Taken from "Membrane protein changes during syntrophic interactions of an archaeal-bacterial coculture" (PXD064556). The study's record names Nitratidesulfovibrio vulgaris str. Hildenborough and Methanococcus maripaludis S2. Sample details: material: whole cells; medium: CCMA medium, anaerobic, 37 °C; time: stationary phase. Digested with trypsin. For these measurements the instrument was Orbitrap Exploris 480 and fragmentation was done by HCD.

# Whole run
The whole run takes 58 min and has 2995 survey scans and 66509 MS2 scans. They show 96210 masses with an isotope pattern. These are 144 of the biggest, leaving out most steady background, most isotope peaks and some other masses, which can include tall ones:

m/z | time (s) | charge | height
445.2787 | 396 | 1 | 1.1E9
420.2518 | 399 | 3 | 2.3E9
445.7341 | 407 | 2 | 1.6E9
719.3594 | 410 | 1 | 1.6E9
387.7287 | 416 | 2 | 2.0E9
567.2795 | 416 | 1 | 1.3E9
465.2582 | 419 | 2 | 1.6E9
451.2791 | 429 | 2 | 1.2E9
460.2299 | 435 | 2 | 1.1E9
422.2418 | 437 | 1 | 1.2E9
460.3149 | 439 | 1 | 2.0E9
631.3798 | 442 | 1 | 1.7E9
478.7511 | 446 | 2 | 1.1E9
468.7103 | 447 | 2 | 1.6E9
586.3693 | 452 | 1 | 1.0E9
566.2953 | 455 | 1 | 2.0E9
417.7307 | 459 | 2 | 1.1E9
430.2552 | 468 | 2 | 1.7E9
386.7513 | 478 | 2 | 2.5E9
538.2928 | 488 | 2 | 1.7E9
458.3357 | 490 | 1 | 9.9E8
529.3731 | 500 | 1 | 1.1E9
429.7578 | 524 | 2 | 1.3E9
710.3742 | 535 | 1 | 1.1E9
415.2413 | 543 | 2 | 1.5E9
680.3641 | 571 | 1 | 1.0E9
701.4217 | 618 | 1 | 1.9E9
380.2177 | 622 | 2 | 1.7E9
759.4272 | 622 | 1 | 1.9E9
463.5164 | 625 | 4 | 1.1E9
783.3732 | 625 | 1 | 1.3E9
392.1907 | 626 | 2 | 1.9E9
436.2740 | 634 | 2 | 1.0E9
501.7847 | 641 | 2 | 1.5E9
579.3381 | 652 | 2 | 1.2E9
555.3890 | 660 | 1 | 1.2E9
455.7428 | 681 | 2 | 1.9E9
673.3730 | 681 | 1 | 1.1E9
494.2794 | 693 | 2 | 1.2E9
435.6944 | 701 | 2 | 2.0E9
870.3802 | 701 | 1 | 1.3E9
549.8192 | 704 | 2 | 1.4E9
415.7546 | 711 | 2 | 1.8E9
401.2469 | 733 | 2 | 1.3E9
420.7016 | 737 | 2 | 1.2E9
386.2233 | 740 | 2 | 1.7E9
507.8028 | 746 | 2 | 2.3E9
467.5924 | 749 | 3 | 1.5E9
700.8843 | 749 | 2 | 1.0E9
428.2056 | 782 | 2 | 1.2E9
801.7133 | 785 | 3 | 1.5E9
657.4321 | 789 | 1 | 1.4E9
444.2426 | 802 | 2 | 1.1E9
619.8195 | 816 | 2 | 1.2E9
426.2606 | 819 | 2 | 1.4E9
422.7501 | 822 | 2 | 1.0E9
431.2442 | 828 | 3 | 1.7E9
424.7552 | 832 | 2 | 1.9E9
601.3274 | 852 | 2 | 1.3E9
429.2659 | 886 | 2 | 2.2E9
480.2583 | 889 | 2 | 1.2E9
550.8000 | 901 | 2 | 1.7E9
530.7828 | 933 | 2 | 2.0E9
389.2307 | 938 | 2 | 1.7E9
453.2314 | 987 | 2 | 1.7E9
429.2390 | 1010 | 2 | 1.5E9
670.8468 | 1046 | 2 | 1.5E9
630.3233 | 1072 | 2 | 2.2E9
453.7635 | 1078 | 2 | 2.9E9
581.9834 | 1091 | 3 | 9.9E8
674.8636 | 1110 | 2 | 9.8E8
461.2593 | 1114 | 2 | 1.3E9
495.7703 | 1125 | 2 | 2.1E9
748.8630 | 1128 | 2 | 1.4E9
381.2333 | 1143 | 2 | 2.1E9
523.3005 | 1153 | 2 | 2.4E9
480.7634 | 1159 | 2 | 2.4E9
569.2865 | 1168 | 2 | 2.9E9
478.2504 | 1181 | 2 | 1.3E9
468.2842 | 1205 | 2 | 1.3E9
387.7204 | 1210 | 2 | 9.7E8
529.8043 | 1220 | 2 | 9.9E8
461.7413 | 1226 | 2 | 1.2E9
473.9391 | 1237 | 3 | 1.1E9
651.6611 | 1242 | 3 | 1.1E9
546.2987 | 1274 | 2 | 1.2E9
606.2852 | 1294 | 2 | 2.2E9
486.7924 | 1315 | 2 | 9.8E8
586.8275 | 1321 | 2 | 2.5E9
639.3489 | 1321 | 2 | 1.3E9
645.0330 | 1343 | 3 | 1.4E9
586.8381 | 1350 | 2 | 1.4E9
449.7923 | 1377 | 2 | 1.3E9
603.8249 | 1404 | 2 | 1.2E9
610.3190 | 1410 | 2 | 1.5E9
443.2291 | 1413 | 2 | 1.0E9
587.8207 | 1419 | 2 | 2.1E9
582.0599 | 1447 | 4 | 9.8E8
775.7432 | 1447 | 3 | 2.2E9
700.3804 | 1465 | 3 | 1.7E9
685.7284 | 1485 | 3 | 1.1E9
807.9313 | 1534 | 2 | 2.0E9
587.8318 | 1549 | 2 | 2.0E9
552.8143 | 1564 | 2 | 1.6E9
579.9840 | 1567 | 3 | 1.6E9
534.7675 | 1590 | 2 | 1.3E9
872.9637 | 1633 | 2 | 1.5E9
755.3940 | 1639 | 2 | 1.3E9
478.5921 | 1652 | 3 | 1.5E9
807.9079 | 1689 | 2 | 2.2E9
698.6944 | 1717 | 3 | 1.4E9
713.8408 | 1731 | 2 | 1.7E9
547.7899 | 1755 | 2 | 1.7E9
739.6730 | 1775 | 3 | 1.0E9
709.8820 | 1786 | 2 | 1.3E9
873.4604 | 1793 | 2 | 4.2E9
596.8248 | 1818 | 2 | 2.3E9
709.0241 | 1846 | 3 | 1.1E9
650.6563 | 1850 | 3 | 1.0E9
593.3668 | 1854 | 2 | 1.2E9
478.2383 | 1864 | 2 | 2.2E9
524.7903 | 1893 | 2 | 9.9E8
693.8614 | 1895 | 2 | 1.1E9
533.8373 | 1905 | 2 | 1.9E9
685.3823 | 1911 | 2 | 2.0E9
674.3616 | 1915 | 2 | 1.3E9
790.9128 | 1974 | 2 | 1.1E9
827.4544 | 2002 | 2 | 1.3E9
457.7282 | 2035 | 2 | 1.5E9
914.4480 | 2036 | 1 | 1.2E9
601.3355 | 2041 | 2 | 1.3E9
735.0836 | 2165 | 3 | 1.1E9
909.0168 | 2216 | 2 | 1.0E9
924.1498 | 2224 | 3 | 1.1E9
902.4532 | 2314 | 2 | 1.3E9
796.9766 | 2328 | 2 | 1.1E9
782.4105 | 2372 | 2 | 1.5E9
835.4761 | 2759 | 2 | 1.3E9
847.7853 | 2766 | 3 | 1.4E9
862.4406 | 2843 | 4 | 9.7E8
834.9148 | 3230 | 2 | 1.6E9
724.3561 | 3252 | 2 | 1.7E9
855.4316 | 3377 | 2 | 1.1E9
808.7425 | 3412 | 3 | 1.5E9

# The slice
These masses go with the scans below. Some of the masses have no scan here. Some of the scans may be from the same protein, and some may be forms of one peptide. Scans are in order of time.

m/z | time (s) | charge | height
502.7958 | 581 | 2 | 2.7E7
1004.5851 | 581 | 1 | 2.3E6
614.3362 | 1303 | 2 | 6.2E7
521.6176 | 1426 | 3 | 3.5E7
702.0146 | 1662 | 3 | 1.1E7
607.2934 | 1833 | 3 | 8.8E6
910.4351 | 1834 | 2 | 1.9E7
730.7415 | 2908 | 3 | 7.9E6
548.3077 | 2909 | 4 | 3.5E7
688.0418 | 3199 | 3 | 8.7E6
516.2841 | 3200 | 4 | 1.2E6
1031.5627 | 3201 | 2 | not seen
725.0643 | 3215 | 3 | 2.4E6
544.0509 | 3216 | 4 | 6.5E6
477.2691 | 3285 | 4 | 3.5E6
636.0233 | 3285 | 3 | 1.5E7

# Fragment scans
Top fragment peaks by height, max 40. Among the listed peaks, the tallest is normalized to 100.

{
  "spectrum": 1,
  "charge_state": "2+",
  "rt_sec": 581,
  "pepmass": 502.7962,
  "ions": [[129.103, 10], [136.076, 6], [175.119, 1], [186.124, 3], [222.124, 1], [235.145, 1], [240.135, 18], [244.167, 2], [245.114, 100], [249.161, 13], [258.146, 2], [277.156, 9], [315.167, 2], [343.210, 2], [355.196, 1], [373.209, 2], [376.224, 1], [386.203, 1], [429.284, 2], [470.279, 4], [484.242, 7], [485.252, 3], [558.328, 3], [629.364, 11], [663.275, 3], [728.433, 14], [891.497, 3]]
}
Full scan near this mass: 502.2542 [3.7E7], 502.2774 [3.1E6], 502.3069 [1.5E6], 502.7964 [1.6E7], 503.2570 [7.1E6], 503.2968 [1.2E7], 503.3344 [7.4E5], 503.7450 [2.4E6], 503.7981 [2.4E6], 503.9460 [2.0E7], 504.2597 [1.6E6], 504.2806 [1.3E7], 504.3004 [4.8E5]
Ranked matches:
1) LYVAEGKPK, 99%
Protein: CBS domain-containing protein (MMP1016, Q6LYH5, Methanococcus maripaludis)
What each peak is:
* 244.167 = y2
* 429.284 = y4
* 558.328 = y5
* 629.364 = y6
* 728.433 = y7
* 891.497 = y8
* 277.156 = b2
* 376.224 = b3
* 129.103 = y1-H2O
* 249.161 = a2
* 315.167 = int EGK
* 386.203 = int AEGK
* 136.076 = imm. Y

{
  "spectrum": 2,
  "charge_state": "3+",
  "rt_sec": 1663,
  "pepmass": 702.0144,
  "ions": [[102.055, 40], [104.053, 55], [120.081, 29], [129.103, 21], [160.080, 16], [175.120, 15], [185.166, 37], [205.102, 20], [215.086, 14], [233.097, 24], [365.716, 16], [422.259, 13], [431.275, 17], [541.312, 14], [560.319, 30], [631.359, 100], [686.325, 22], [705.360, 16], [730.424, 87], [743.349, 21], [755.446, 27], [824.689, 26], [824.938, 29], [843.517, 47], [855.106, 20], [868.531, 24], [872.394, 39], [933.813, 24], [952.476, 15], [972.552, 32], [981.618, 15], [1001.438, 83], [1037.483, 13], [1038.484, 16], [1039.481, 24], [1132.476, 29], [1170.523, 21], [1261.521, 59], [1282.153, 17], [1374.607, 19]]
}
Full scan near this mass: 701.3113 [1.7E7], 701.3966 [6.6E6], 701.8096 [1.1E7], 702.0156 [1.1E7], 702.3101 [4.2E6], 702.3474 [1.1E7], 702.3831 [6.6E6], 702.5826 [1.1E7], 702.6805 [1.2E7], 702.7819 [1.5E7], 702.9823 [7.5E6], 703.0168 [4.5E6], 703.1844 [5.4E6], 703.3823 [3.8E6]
Ranked matches:
1) RIDWDGEEMELVAEKQR, 99%
Protein: CBS domain-containing protein (MMP1016, Q6LYH5, Methanococcus maripaludis)
What each peak is:
* 175.120 = y1
* 431.275 = y3
* 560.319 = y4
* 631.359 = y5
* 730.424 = y6
* 365.716 = y6++
* 843.517 = y7
* 422.259 = y7++
* 972.552 = y8
* 686.325 = b5
* 743.349 = b6
* 872.394 = b7
* 1001.438 = b8
* 1132.476 = b9
* 1261.521 = b10
* 1374.607 = b11
* 102.055 = imm. E
* 104.053 = imm. M

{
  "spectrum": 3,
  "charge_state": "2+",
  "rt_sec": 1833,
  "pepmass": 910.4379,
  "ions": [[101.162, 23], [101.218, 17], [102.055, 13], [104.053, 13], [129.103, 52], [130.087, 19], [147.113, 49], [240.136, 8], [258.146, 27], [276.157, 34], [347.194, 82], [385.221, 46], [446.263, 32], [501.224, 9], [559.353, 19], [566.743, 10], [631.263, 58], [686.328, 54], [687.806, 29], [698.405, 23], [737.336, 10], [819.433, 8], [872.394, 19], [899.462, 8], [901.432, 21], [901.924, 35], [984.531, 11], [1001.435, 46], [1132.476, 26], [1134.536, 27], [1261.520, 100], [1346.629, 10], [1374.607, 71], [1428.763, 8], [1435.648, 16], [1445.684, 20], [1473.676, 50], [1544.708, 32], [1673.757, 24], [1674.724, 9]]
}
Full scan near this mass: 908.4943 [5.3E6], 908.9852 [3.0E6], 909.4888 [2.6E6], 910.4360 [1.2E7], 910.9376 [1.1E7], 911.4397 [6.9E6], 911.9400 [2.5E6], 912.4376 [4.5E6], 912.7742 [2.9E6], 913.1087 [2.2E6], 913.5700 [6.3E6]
Compared with scan 2, this peptide measures about 284.16 Da lighter. The peaks in common include scan 2's b5, b7, b8, b9, b10 and b11. Moved by the same mass: that scan's y3 to 147.113 (y1 here), y4 to 276.157 (y2 here), y5 to 347.194 (y3 here), y6 to 446.263 (y4 here), y7 to 559.353 (y5 here).
Ranked matches:
1) RIDWDGEEMELVAEK, 99%
Protein: CBS domain-containing protein (MMP1016, Q6LYH5, Methanococcus maripaludis)
What each peak is:
* 147.113 = y1
* 276.157 = y2
* 347.194 = y3
* 446.263 = y4
* 559.353 = y5
* 819.433 = y7
* 1134.536 = y10
* 1435.648 = y12
* 385.221 = b3
* 686.328 = b5
* 872.394 = b7
* 1001.435 = b8
* 501.224 = b8++
* 1132.476 = b9
* 566.743 = b9++
* 1261.520 = b10
* 631.263 = b10++
* 1374.607 = b11
* 687.806 = b11++
* 1473.676 = b12
* 737.336 = b12++
* 1544.708 = b13
* 1673.757 = b14
* 129.103 = y1-H2O
* 130.087 = y1-NH3
* 258.146 = y2-H2O
* 1445.684 = a12
* 901.432 = precursor-H2O++
* 901.924 = precursor-NH3++
* 102.055 = imm. E
* 104.053 = imm. M

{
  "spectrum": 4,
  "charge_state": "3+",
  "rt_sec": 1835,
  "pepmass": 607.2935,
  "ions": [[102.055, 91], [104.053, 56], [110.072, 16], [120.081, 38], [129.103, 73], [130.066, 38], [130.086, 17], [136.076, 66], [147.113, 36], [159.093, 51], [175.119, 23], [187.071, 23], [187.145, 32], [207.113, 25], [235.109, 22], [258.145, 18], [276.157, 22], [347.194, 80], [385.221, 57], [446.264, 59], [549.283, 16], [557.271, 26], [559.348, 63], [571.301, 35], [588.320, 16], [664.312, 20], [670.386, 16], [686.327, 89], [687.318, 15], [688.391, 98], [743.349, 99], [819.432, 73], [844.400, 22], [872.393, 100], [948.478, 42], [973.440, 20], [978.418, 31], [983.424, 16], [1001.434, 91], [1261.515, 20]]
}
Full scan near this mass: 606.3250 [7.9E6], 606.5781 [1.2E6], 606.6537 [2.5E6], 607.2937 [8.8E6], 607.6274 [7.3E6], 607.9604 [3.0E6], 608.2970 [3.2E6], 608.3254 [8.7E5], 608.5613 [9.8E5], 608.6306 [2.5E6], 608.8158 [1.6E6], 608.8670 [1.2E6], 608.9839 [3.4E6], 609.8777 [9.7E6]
The same neutral mass as scan 3, in a different charge state and at about the same time. The peaks in common include that scan's b8, b10, y1, y2, y3, y4, y5 and y7.
Ranked matches:
1) RIDWDGEEMELVAEK, 99%
Protein: CBS domain-containing protein (MMP1016, Q6LYH5, Methanococcus maripaludis)
What each peak is:
* 147.113 = y1
* 276.157 = y2
* 347.194 = y3
* 446.264 = y4
* 559.348 = y5
* 688.391 = y6
* 819.432 = y7
* 948.478 = y8
* 385.221 = b3
* 571.301 = b4
* 686.327 = b5
* 743.349 = b6
* 872.393 = b7
* 1001.434 = b8
* 1261.515 = b10
* 129.103 = y1-H2O
* 130.086 = y1-NH3
* 258.145 = y2-H2O
* 670.386 = y6-H2O
* 983.424 = b8-H2O
* 844.400 = a7
* 973.440 = a8
* 187.071 = int GE
* 102.055 = imm. E
* 104.053 = imm. M
* 159.093 = imm. W

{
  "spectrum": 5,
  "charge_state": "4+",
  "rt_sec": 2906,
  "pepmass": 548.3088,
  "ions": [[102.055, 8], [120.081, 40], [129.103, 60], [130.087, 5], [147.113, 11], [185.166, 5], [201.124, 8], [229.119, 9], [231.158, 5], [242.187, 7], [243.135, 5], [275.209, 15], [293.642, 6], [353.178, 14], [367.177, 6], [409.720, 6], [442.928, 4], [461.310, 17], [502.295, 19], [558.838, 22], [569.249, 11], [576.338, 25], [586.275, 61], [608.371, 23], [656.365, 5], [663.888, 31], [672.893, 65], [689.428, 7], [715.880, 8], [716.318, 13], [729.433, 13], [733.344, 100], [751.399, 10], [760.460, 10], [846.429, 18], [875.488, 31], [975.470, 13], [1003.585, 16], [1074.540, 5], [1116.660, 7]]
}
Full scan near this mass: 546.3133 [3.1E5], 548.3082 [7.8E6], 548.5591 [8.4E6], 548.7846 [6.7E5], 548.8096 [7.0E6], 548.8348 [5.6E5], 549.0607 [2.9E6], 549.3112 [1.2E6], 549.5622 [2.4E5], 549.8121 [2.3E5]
Ranked matches:
1) QRWDFIEVLKDALDSVKK, 99%
Protein: CBS domain-containing protein (MMP1016, Q6LYH5, Methanococcus maripaludis)
What each peak is:
* 147.113 = y1
* 275.209 = y2
* 461.310 = y4
* 231.158 = y4++
* 576.338 = y5
* 689.428 = y6
* 760.460 = y7
* 875.488 = y8
* 1003.585 = y9
* 502.295 = y9++
* 1116.660 = y10
* 558.838 = y10++
* 608.371 = y11++
* 672.893 = y12++
* 729.433 = y13++
* 586.275 = b4
* 293.642 = b4++
* 733.344 = b5
* 367.177 = b5++
* 846.429 = b6
* 975.470 = b7
* 1074.540 = b8
* 715.880 = b11++
* 751.399 = b12++
* 129.103 = y1-H2O
* 130.087 = y1-NH3
* 663.888 = y12-H2O++
* 569.249 = b4-NH3
* 716.318 = b5-NH3
* 201.124 = int EV-CO
* 229.119 = int EV
* 242.187 = int LK
* 243.135 = int IE
* 102.055 = imm. E
* 120.081 = imm. F

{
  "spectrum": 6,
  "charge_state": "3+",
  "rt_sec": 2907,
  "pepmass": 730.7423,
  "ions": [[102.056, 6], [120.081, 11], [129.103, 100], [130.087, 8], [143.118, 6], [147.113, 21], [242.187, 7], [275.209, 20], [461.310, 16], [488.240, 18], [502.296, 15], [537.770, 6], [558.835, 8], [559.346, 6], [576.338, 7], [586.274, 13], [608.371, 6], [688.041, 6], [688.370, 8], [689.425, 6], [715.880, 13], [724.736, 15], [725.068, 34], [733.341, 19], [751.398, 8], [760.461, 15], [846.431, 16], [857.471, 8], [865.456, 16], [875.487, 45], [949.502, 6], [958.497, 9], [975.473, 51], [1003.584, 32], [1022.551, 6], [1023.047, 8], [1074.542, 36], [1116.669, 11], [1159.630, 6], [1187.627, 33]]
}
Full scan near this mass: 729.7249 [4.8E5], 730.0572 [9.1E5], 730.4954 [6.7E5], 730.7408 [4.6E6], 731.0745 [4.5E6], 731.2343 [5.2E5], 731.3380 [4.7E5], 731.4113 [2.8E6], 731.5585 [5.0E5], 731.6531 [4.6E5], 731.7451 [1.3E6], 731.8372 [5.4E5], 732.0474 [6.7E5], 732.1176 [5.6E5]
Same neutral mass as scan 5, in a different charge state and at about the same time. Shared peaks include scan 5's y6, y7, y8, y9, y9++, y10, y10++ and y11++.
Ranked matches:
1) QRWDFIEVLKDALDSVKK, 99%
Protein: CBS domain-containing protein (MMP1016, Q6LYH5, Methanococcus maripaludis)
What each peak is:
* 147.113 = y1
* 275.209 = y2
* 461.310 = y4
* 576.338 = y5
* 689.425 = y6
* 760.461 = y7
* 875.487 = y8
* 1003.584 = y9
* 502.296 = y9++
* 1116.669 = y10
* 558.835 = y10++
* 608.371 = y11++
* 586.274 = b4
* 733.341 = b5
* 846.431 = b6
* 975.473 = b7
* 488.240 = b7++
* 1074.542 = b8
* 537.770 = b8++
* 1187.627 = b9
* 715.880 = b11++
* 751.398 = b12++
* 865.456 = b14++
* 958.497 = b16++
* 1022.551 = b17++
* 129.103 = y1-H2O
* 130.087 = y1-NH3
* 857.471 = y8-H2O
* 949.502 = b16-H2O++
* 1159.630 = a9
* 724.736 = precursor-H2O+++
* 725.068 = precursor-NH3+++
* 242.187 = int LK
* 102.056 = imm. E
* 120.081 = imm. F
* 1023.047 = b17++ 13C

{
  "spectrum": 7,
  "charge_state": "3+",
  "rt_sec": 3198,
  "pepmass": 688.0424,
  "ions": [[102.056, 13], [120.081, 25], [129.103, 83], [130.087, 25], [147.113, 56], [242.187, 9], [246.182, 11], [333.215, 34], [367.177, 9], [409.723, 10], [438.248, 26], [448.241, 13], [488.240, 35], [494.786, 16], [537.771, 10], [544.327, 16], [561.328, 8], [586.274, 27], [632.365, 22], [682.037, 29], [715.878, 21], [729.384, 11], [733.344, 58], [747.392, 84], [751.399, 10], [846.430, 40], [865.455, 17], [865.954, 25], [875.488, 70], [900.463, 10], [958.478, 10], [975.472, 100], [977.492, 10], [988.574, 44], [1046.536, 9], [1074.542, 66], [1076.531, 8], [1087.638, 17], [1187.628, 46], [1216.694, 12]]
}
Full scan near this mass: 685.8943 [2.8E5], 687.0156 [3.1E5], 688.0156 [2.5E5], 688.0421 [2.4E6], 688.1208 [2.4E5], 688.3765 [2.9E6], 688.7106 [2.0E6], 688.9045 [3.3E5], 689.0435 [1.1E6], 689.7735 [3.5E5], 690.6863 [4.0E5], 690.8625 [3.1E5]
Against scan 6, this peptide measures about 128.10 Da lighter. Shared peaks include scan 6's b7++, b8, b8++, b9, b11++, b12++, b14++ and y1. Moved by the same mass: scan 6's y4 to 333.215 (y3 here), y5 to 448.241 (y4 here), y6 to 561.328 (y5 here), y7 to 632.365 (y6 here), y8 to 747.392 (y7 here).
Ranked matches:
1) QRWDFIEVLKDALDSVK, 99%
Protein: CBS domain-containing protein (MMP1016, Q6LYH5, Methanococcus maripaludis)
What each peak is:
* 147.113 = y1
* 246.182 = y2
* 333.215 = y3
* 448.241 = y4
* 561.328 = y5
* 632.365 = y6
* 747.392 = y7
* 875.488 = y8
* 438.248 = y8++
* 988.574 = y9
* 494.786 = y9++
* 1087.638 = y10
* 544.327 = y10++
* 1216.694 = y11
* 586.274 = b4
* 733.344 = b5
* 367.177 = b5++
* 846.430 = b6
* 975.472 = b7
* 488.240 = b7++
* 1074.542 = b8
* 537.771 = b8++
* 1187.628 = b9
* 715.878 = b11++
* 751.399 = b12++
* 865.455 = b14++
* 129.103 = y1-H2O
* 130.087 = y1-NH3
* 729.384 = y7-H2O
* 900.463 = b15-NH3++
* 682.037 = precursor-H2O+++
* 242.187 = int LK
* 102.056 = imm. E
* 120.081 = imm. F
* 865.954 = b14++ 13C

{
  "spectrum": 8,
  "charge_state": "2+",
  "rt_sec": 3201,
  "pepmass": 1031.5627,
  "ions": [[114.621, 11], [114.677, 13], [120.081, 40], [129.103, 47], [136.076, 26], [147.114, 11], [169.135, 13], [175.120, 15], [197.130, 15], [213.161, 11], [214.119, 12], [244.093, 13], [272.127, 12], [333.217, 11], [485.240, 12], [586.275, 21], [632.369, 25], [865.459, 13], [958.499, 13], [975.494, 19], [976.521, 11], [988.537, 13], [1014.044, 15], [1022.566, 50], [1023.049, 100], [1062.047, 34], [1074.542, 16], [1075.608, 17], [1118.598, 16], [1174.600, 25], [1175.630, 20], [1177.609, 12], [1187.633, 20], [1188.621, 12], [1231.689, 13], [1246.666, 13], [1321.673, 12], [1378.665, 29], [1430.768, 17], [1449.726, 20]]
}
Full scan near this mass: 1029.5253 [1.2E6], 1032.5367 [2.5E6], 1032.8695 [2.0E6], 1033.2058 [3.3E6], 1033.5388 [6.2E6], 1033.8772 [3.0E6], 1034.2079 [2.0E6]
Same neutral mass as scan 7, at another charge and at about the same time. The peaks in common include that scan's b4, b7, b8, b9, b14++, y1, y3 and y6.
Ranked matches:
1) QRWDFIEVLKDALDSVK, 90%
Protein: CBS domain-containing protein (MMP1016, Q6LYH5, Methanococcus maripaludis)
What each peak is:
* 147.114 = y1
* 333.217 = y3
* 632.369 = y6
* 586.275 = b4
* 975.494 = b7
* 1074.542 = b8
* 1187.633 = b9
* 1430.768 = b11
* 865.459 = b14++
* 958.499 = b16++
* 129.103 = y1-H2O
* 1022.566 = precursor-H2O++
* 1023.049 = precursor-NH3++
* 213.161 = int VL
* 120.081 = imm. F

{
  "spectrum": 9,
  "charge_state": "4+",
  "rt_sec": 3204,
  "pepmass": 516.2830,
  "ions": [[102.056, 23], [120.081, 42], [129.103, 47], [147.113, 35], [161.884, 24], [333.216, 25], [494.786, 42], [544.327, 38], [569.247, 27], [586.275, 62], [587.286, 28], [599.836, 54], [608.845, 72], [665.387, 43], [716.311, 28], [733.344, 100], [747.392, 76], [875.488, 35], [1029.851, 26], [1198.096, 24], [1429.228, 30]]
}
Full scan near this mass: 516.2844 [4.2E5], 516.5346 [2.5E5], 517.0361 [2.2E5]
Same neutral mass as scan 7, at another charge and at about the same time. Recurring here: that scan's b4, b5, y1, y3, y7, y8, y9++ and y10++.
Ranked matches:
1) QRWDFIEVLKDALDSVK, 99%
Protein: CBS domain-containing protein (MMP1016, Q6LYH5, Methanococcus maripaludis)
What each peak is:
* 147.113 = y1
* 333.216 = y3
* 747.392 = y7
* 875.488 = y8
* 494.786 = y9++
* 544.327 = y10++
* 608.845 = y11++
* 665.387 = y12++
* 586.275 = b4
* 733.344 = b5
* 129.103 = y1-H2O
* 599.836 = y11-H2O++
* 569.247 = b4-NH3
* 716.311 = b5-NH3
* 102.056 = imm. E
* 120.081 = imm. F

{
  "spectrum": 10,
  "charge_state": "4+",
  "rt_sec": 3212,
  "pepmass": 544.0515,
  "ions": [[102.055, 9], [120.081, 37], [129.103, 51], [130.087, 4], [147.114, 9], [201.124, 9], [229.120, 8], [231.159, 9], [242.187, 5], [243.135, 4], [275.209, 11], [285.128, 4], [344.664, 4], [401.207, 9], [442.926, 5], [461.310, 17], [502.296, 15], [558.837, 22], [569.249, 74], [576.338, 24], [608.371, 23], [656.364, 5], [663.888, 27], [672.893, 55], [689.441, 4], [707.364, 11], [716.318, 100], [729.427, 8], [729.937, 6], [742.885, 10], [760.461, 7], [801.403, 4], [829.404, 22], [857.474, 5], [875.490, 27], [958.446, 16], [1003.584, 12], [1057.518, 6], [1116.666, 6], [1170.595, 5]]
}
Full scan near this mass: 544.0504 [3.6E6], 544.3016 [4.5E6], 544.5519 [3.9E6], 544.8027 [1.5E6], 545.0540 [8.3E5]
Against scan 6, the neutral mass is about 17.03 Da lighter. Recurring here: scan 6's y5, y7, y8, y9, y9++, y10, y10++ and y11++. Moved by the same mass: scan 6's b4 to 569.249, b5 to 716.318, b6 to 829.404, b7 to 958.446, b8 to 1057.518.
Ranked matches:
1) [Gln->pyro-Glu]-QRWDFIEVLKDALDSVKK, 99%
Protein: CBS domain-containing protein (MMP1016, Q6LYH5, Methanococcus maripaludis)
What each peak is:
* 147.114 = y1
* 275.209 = y2
* 461.310 = y4
* 231.159 = y4++
* 576.338 = y5
* 760.461 = y7
* 875.490 = y8
* 1003.584 = y9
* 502.296 = y9++
* 1116.666 = y10
* 558.837 = y10++
* 608.371 = y11++
* 672.893 = y12++
* 569.249 = b4
* 285.128 = b4++
* 716.318 = b5
* 829.404 = b6
* 958.446 = b7
* 1057.518 = b8
* 1170.595 = b9
* 707.364 = b11++
* 742.885 = b12++
* 129.103 = y1-H2O
* 130.087 = y1-NH3
* 857.474 = y8-H2O
* 663.888 = y12-H2O++
* 801.403 = a6
* 201.124 = int EV-CO
* 229.120 = int EV
* 242.187 = int LK
* 243.135 = int IE
* 102.055 = imm. E
* 120.081 = imm. F

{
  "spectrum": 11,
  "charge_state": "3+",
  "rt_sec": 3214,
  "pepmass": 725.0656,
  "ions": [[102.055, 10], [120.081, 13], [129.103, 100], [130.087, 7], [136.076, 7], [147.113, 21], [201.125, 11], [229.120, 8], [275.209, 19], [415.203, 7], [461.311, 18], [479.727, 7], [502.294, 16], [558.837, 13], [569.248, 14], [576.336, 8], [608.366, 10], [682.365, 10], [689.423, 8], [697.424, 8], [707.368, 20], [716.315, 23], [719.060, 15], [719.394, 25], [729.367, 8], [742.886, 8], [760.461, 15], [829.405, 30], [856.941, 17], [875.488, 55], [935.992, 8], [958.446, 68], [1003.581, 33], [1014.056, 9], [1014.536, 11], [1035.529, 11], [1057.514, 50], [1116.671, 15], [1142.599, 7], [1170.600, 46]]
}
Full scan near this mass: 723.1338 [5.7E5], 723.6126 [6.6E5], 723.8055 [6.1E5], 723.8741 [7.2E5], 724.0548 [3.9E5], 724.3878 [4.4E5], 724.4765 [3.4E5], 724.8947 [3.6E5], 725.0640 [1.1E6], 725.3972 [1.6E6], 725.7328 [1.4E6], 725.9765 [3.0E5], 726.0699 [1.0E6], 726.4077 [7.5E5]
Same neutral mass as scan 10, at another charge and at about the same time. Recurring here: scan 10's y5, y7, y8, y9, y9++, y10, y10++ and y11++.
Ranked matches:
1) [Gln->pyro-Glu]-QRWDFIEVLKDALDSVKK, 99%
Protein: CBS domain-containing protein (MMP1016, Q6LYH5, Methanococcus maripaludis)
What each peak is:
* 147.113 = y1
* 275.209 = y2
* 461.311 = y4
* 576.336 = y5
* 689.423 = y6
* 760.461 = y7
* 875.488 = y8
* 1003.581 = y9
* 502.294 = y9++
* 1116.671 = y10
* 558.837 = y10++
* 608.366 = y11++
* 569.248 = b4
* 716.315 = b5
* 829.405 = b6
* 415.203 = b6++
* 958.446 = b7
* 479.727 = b7++
* 1057.514 = b8
* 1170.600 = b9
* 707.368 = b11++
* 742.886 = b12++
* 856.941 = b14++
* 129.103 = y1-H2O
* 130.087 = y1-NH3
* 1142.599 = a9
* 719.060 = precursor-H2O+++
* 719.394 = precursor-NH3+++
* 201.125 = int EV-CO
* 229.120 = int EV
* 102.055 = imm. E
* 120.081 = imm. F

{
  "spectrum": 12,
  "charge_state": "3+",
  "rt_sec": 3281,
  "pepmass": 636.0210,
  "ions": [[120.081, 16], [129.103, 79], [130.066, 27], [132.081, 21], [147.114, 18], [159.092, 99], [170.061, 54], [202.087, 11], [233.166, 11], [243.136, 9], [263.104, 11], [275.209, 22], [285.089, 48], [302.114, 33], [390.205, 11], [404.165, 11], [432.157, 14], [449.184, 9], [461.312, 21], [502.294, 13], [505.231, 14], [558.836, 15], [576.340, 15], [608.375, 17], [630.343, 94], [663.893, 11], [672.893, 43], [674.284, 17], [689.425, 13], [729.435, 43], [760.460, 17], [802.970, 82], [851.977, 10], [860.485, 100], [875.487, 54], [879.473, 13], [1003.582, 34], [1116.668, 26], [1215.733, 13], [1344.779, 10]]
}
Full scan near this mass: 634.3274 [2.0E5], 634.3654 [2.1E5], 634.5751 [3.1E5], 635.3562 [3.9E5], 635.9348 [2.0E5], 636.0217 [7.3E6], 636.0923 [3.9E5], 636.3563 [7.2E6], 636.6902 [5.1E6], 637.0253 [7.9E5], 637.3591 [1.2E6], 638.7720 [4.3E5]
Against scan 6, the neutral mass is about 284.16 Da lighter. Recurring here: that scan's y6, y7, y8, y9, y9++, y10, y10++ and y11++. Shifted by that mass: scan 6's b4 to 302.114 (b2 here), b5 to 449.184 (b3 here).
Ranked matches:
1) WDFIEVLKDALDSVKK, 99%
Protein: CBS domain-containing protein (MMP1016, Q6LYH5, Methanococcus maripaludis)
What each peak is:
* 147.114 = y1
* 275.209 = y2
* 461.312 = y4
* 576.340 = y5
* 689.425 = y6
* 760.460 = y7
* 875.487 = y8
* 1003.582 = y9
* 502.294 = y9++
* 1116.668 = y10
* 558.836 = y10++
* 1215.733 = y11
* 608.375 = y11++
* 1344.779 = y12
* 672.893 = y12++
* 729.435 = y13++
* 802.970 = y14++
* 860.485 = y15++
* 302.114 = b2
* 449.184 = b3
* 129.103 = y1-H2O
* 663.893 = y12-H2O++
* 851.977 = y15-NH3++
* 630.343 = precursor-NH3+++
* 243.136 = int IE
* 263.104 = int DF
* 390.205 = int FIE
* 505.231 = int DFIE
* 120.081 = imm. F
* 159.092 = imm. W

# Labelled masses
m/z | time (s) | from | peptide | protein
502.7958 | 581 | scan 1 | LYVAEGKPK | CBS domain-containing protein (Q6LYH5)
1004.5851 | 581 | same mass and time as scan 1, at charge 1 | LYVAEGKPK | CBS domain-containing protein (Q6LYH5)
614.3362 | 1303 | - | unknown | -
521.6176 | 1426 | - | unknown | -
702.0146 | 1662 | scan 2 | RIDWDGEEMELVAEKQR | CBS domain-containing protein (Q6LYH5)
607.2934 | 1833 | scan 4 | RIDWDGEEMELVAEK | CBS domain-containing protein (Q6LYH5)
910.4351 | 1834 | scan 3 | RIDWDGEEMELVAEK | CBS domain-containing protein (Q6LYH5)
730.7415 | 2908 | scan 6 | QRWDFIEVLKDALDSVKK | CBS domain-containing protein (Q6LYH5)
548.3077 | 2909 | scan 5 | QRWDFIEVLKDALDSVKK | CBS domain-containing protein (Q6LYH5)
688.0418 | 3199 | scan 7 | QRWDFIEVLKDALDSVK | CBS domain-containing protein (Q6LYH5)
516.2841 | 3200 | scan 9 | QRWDFIEVLKDALDSVK | CBS domain-containing protein (Q6LYH5)
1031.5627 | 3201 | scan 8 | QRWDFIEVLKDALDSVK | CBS domain-containing protein (Q6LYH5)
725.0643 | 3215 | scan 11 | [Gln->pyro-Glu]-QRWDFIEVLKDALDSVKK | CBS domain-containing protein (Q6LYH5)
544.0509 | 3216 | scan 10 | [Gln->pyro-Glu]-QRWDFIEVLKDALDSVKK | CBS domain-containing protein (Q6LYH5)
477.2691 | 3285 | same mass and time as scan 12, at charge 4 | WDFIEVLKDALDSVKK | CBS domain-containing protein (Q6LYH5)
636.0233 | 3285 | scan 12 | WDFIEVLKDALDSVKK | CBS domain-containing protein (Q6LYH5)

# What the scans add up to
- Scans 1, 2, 3, 4, 5, 6, 7, 8, 9, 10, 11 and 12: 6 peptides of CBS domain-containing protein (MMP1016, Q6LYH5, Methanococcus maripaludis). These scans cover residues 332-340 and 346-378 of its 413 residues.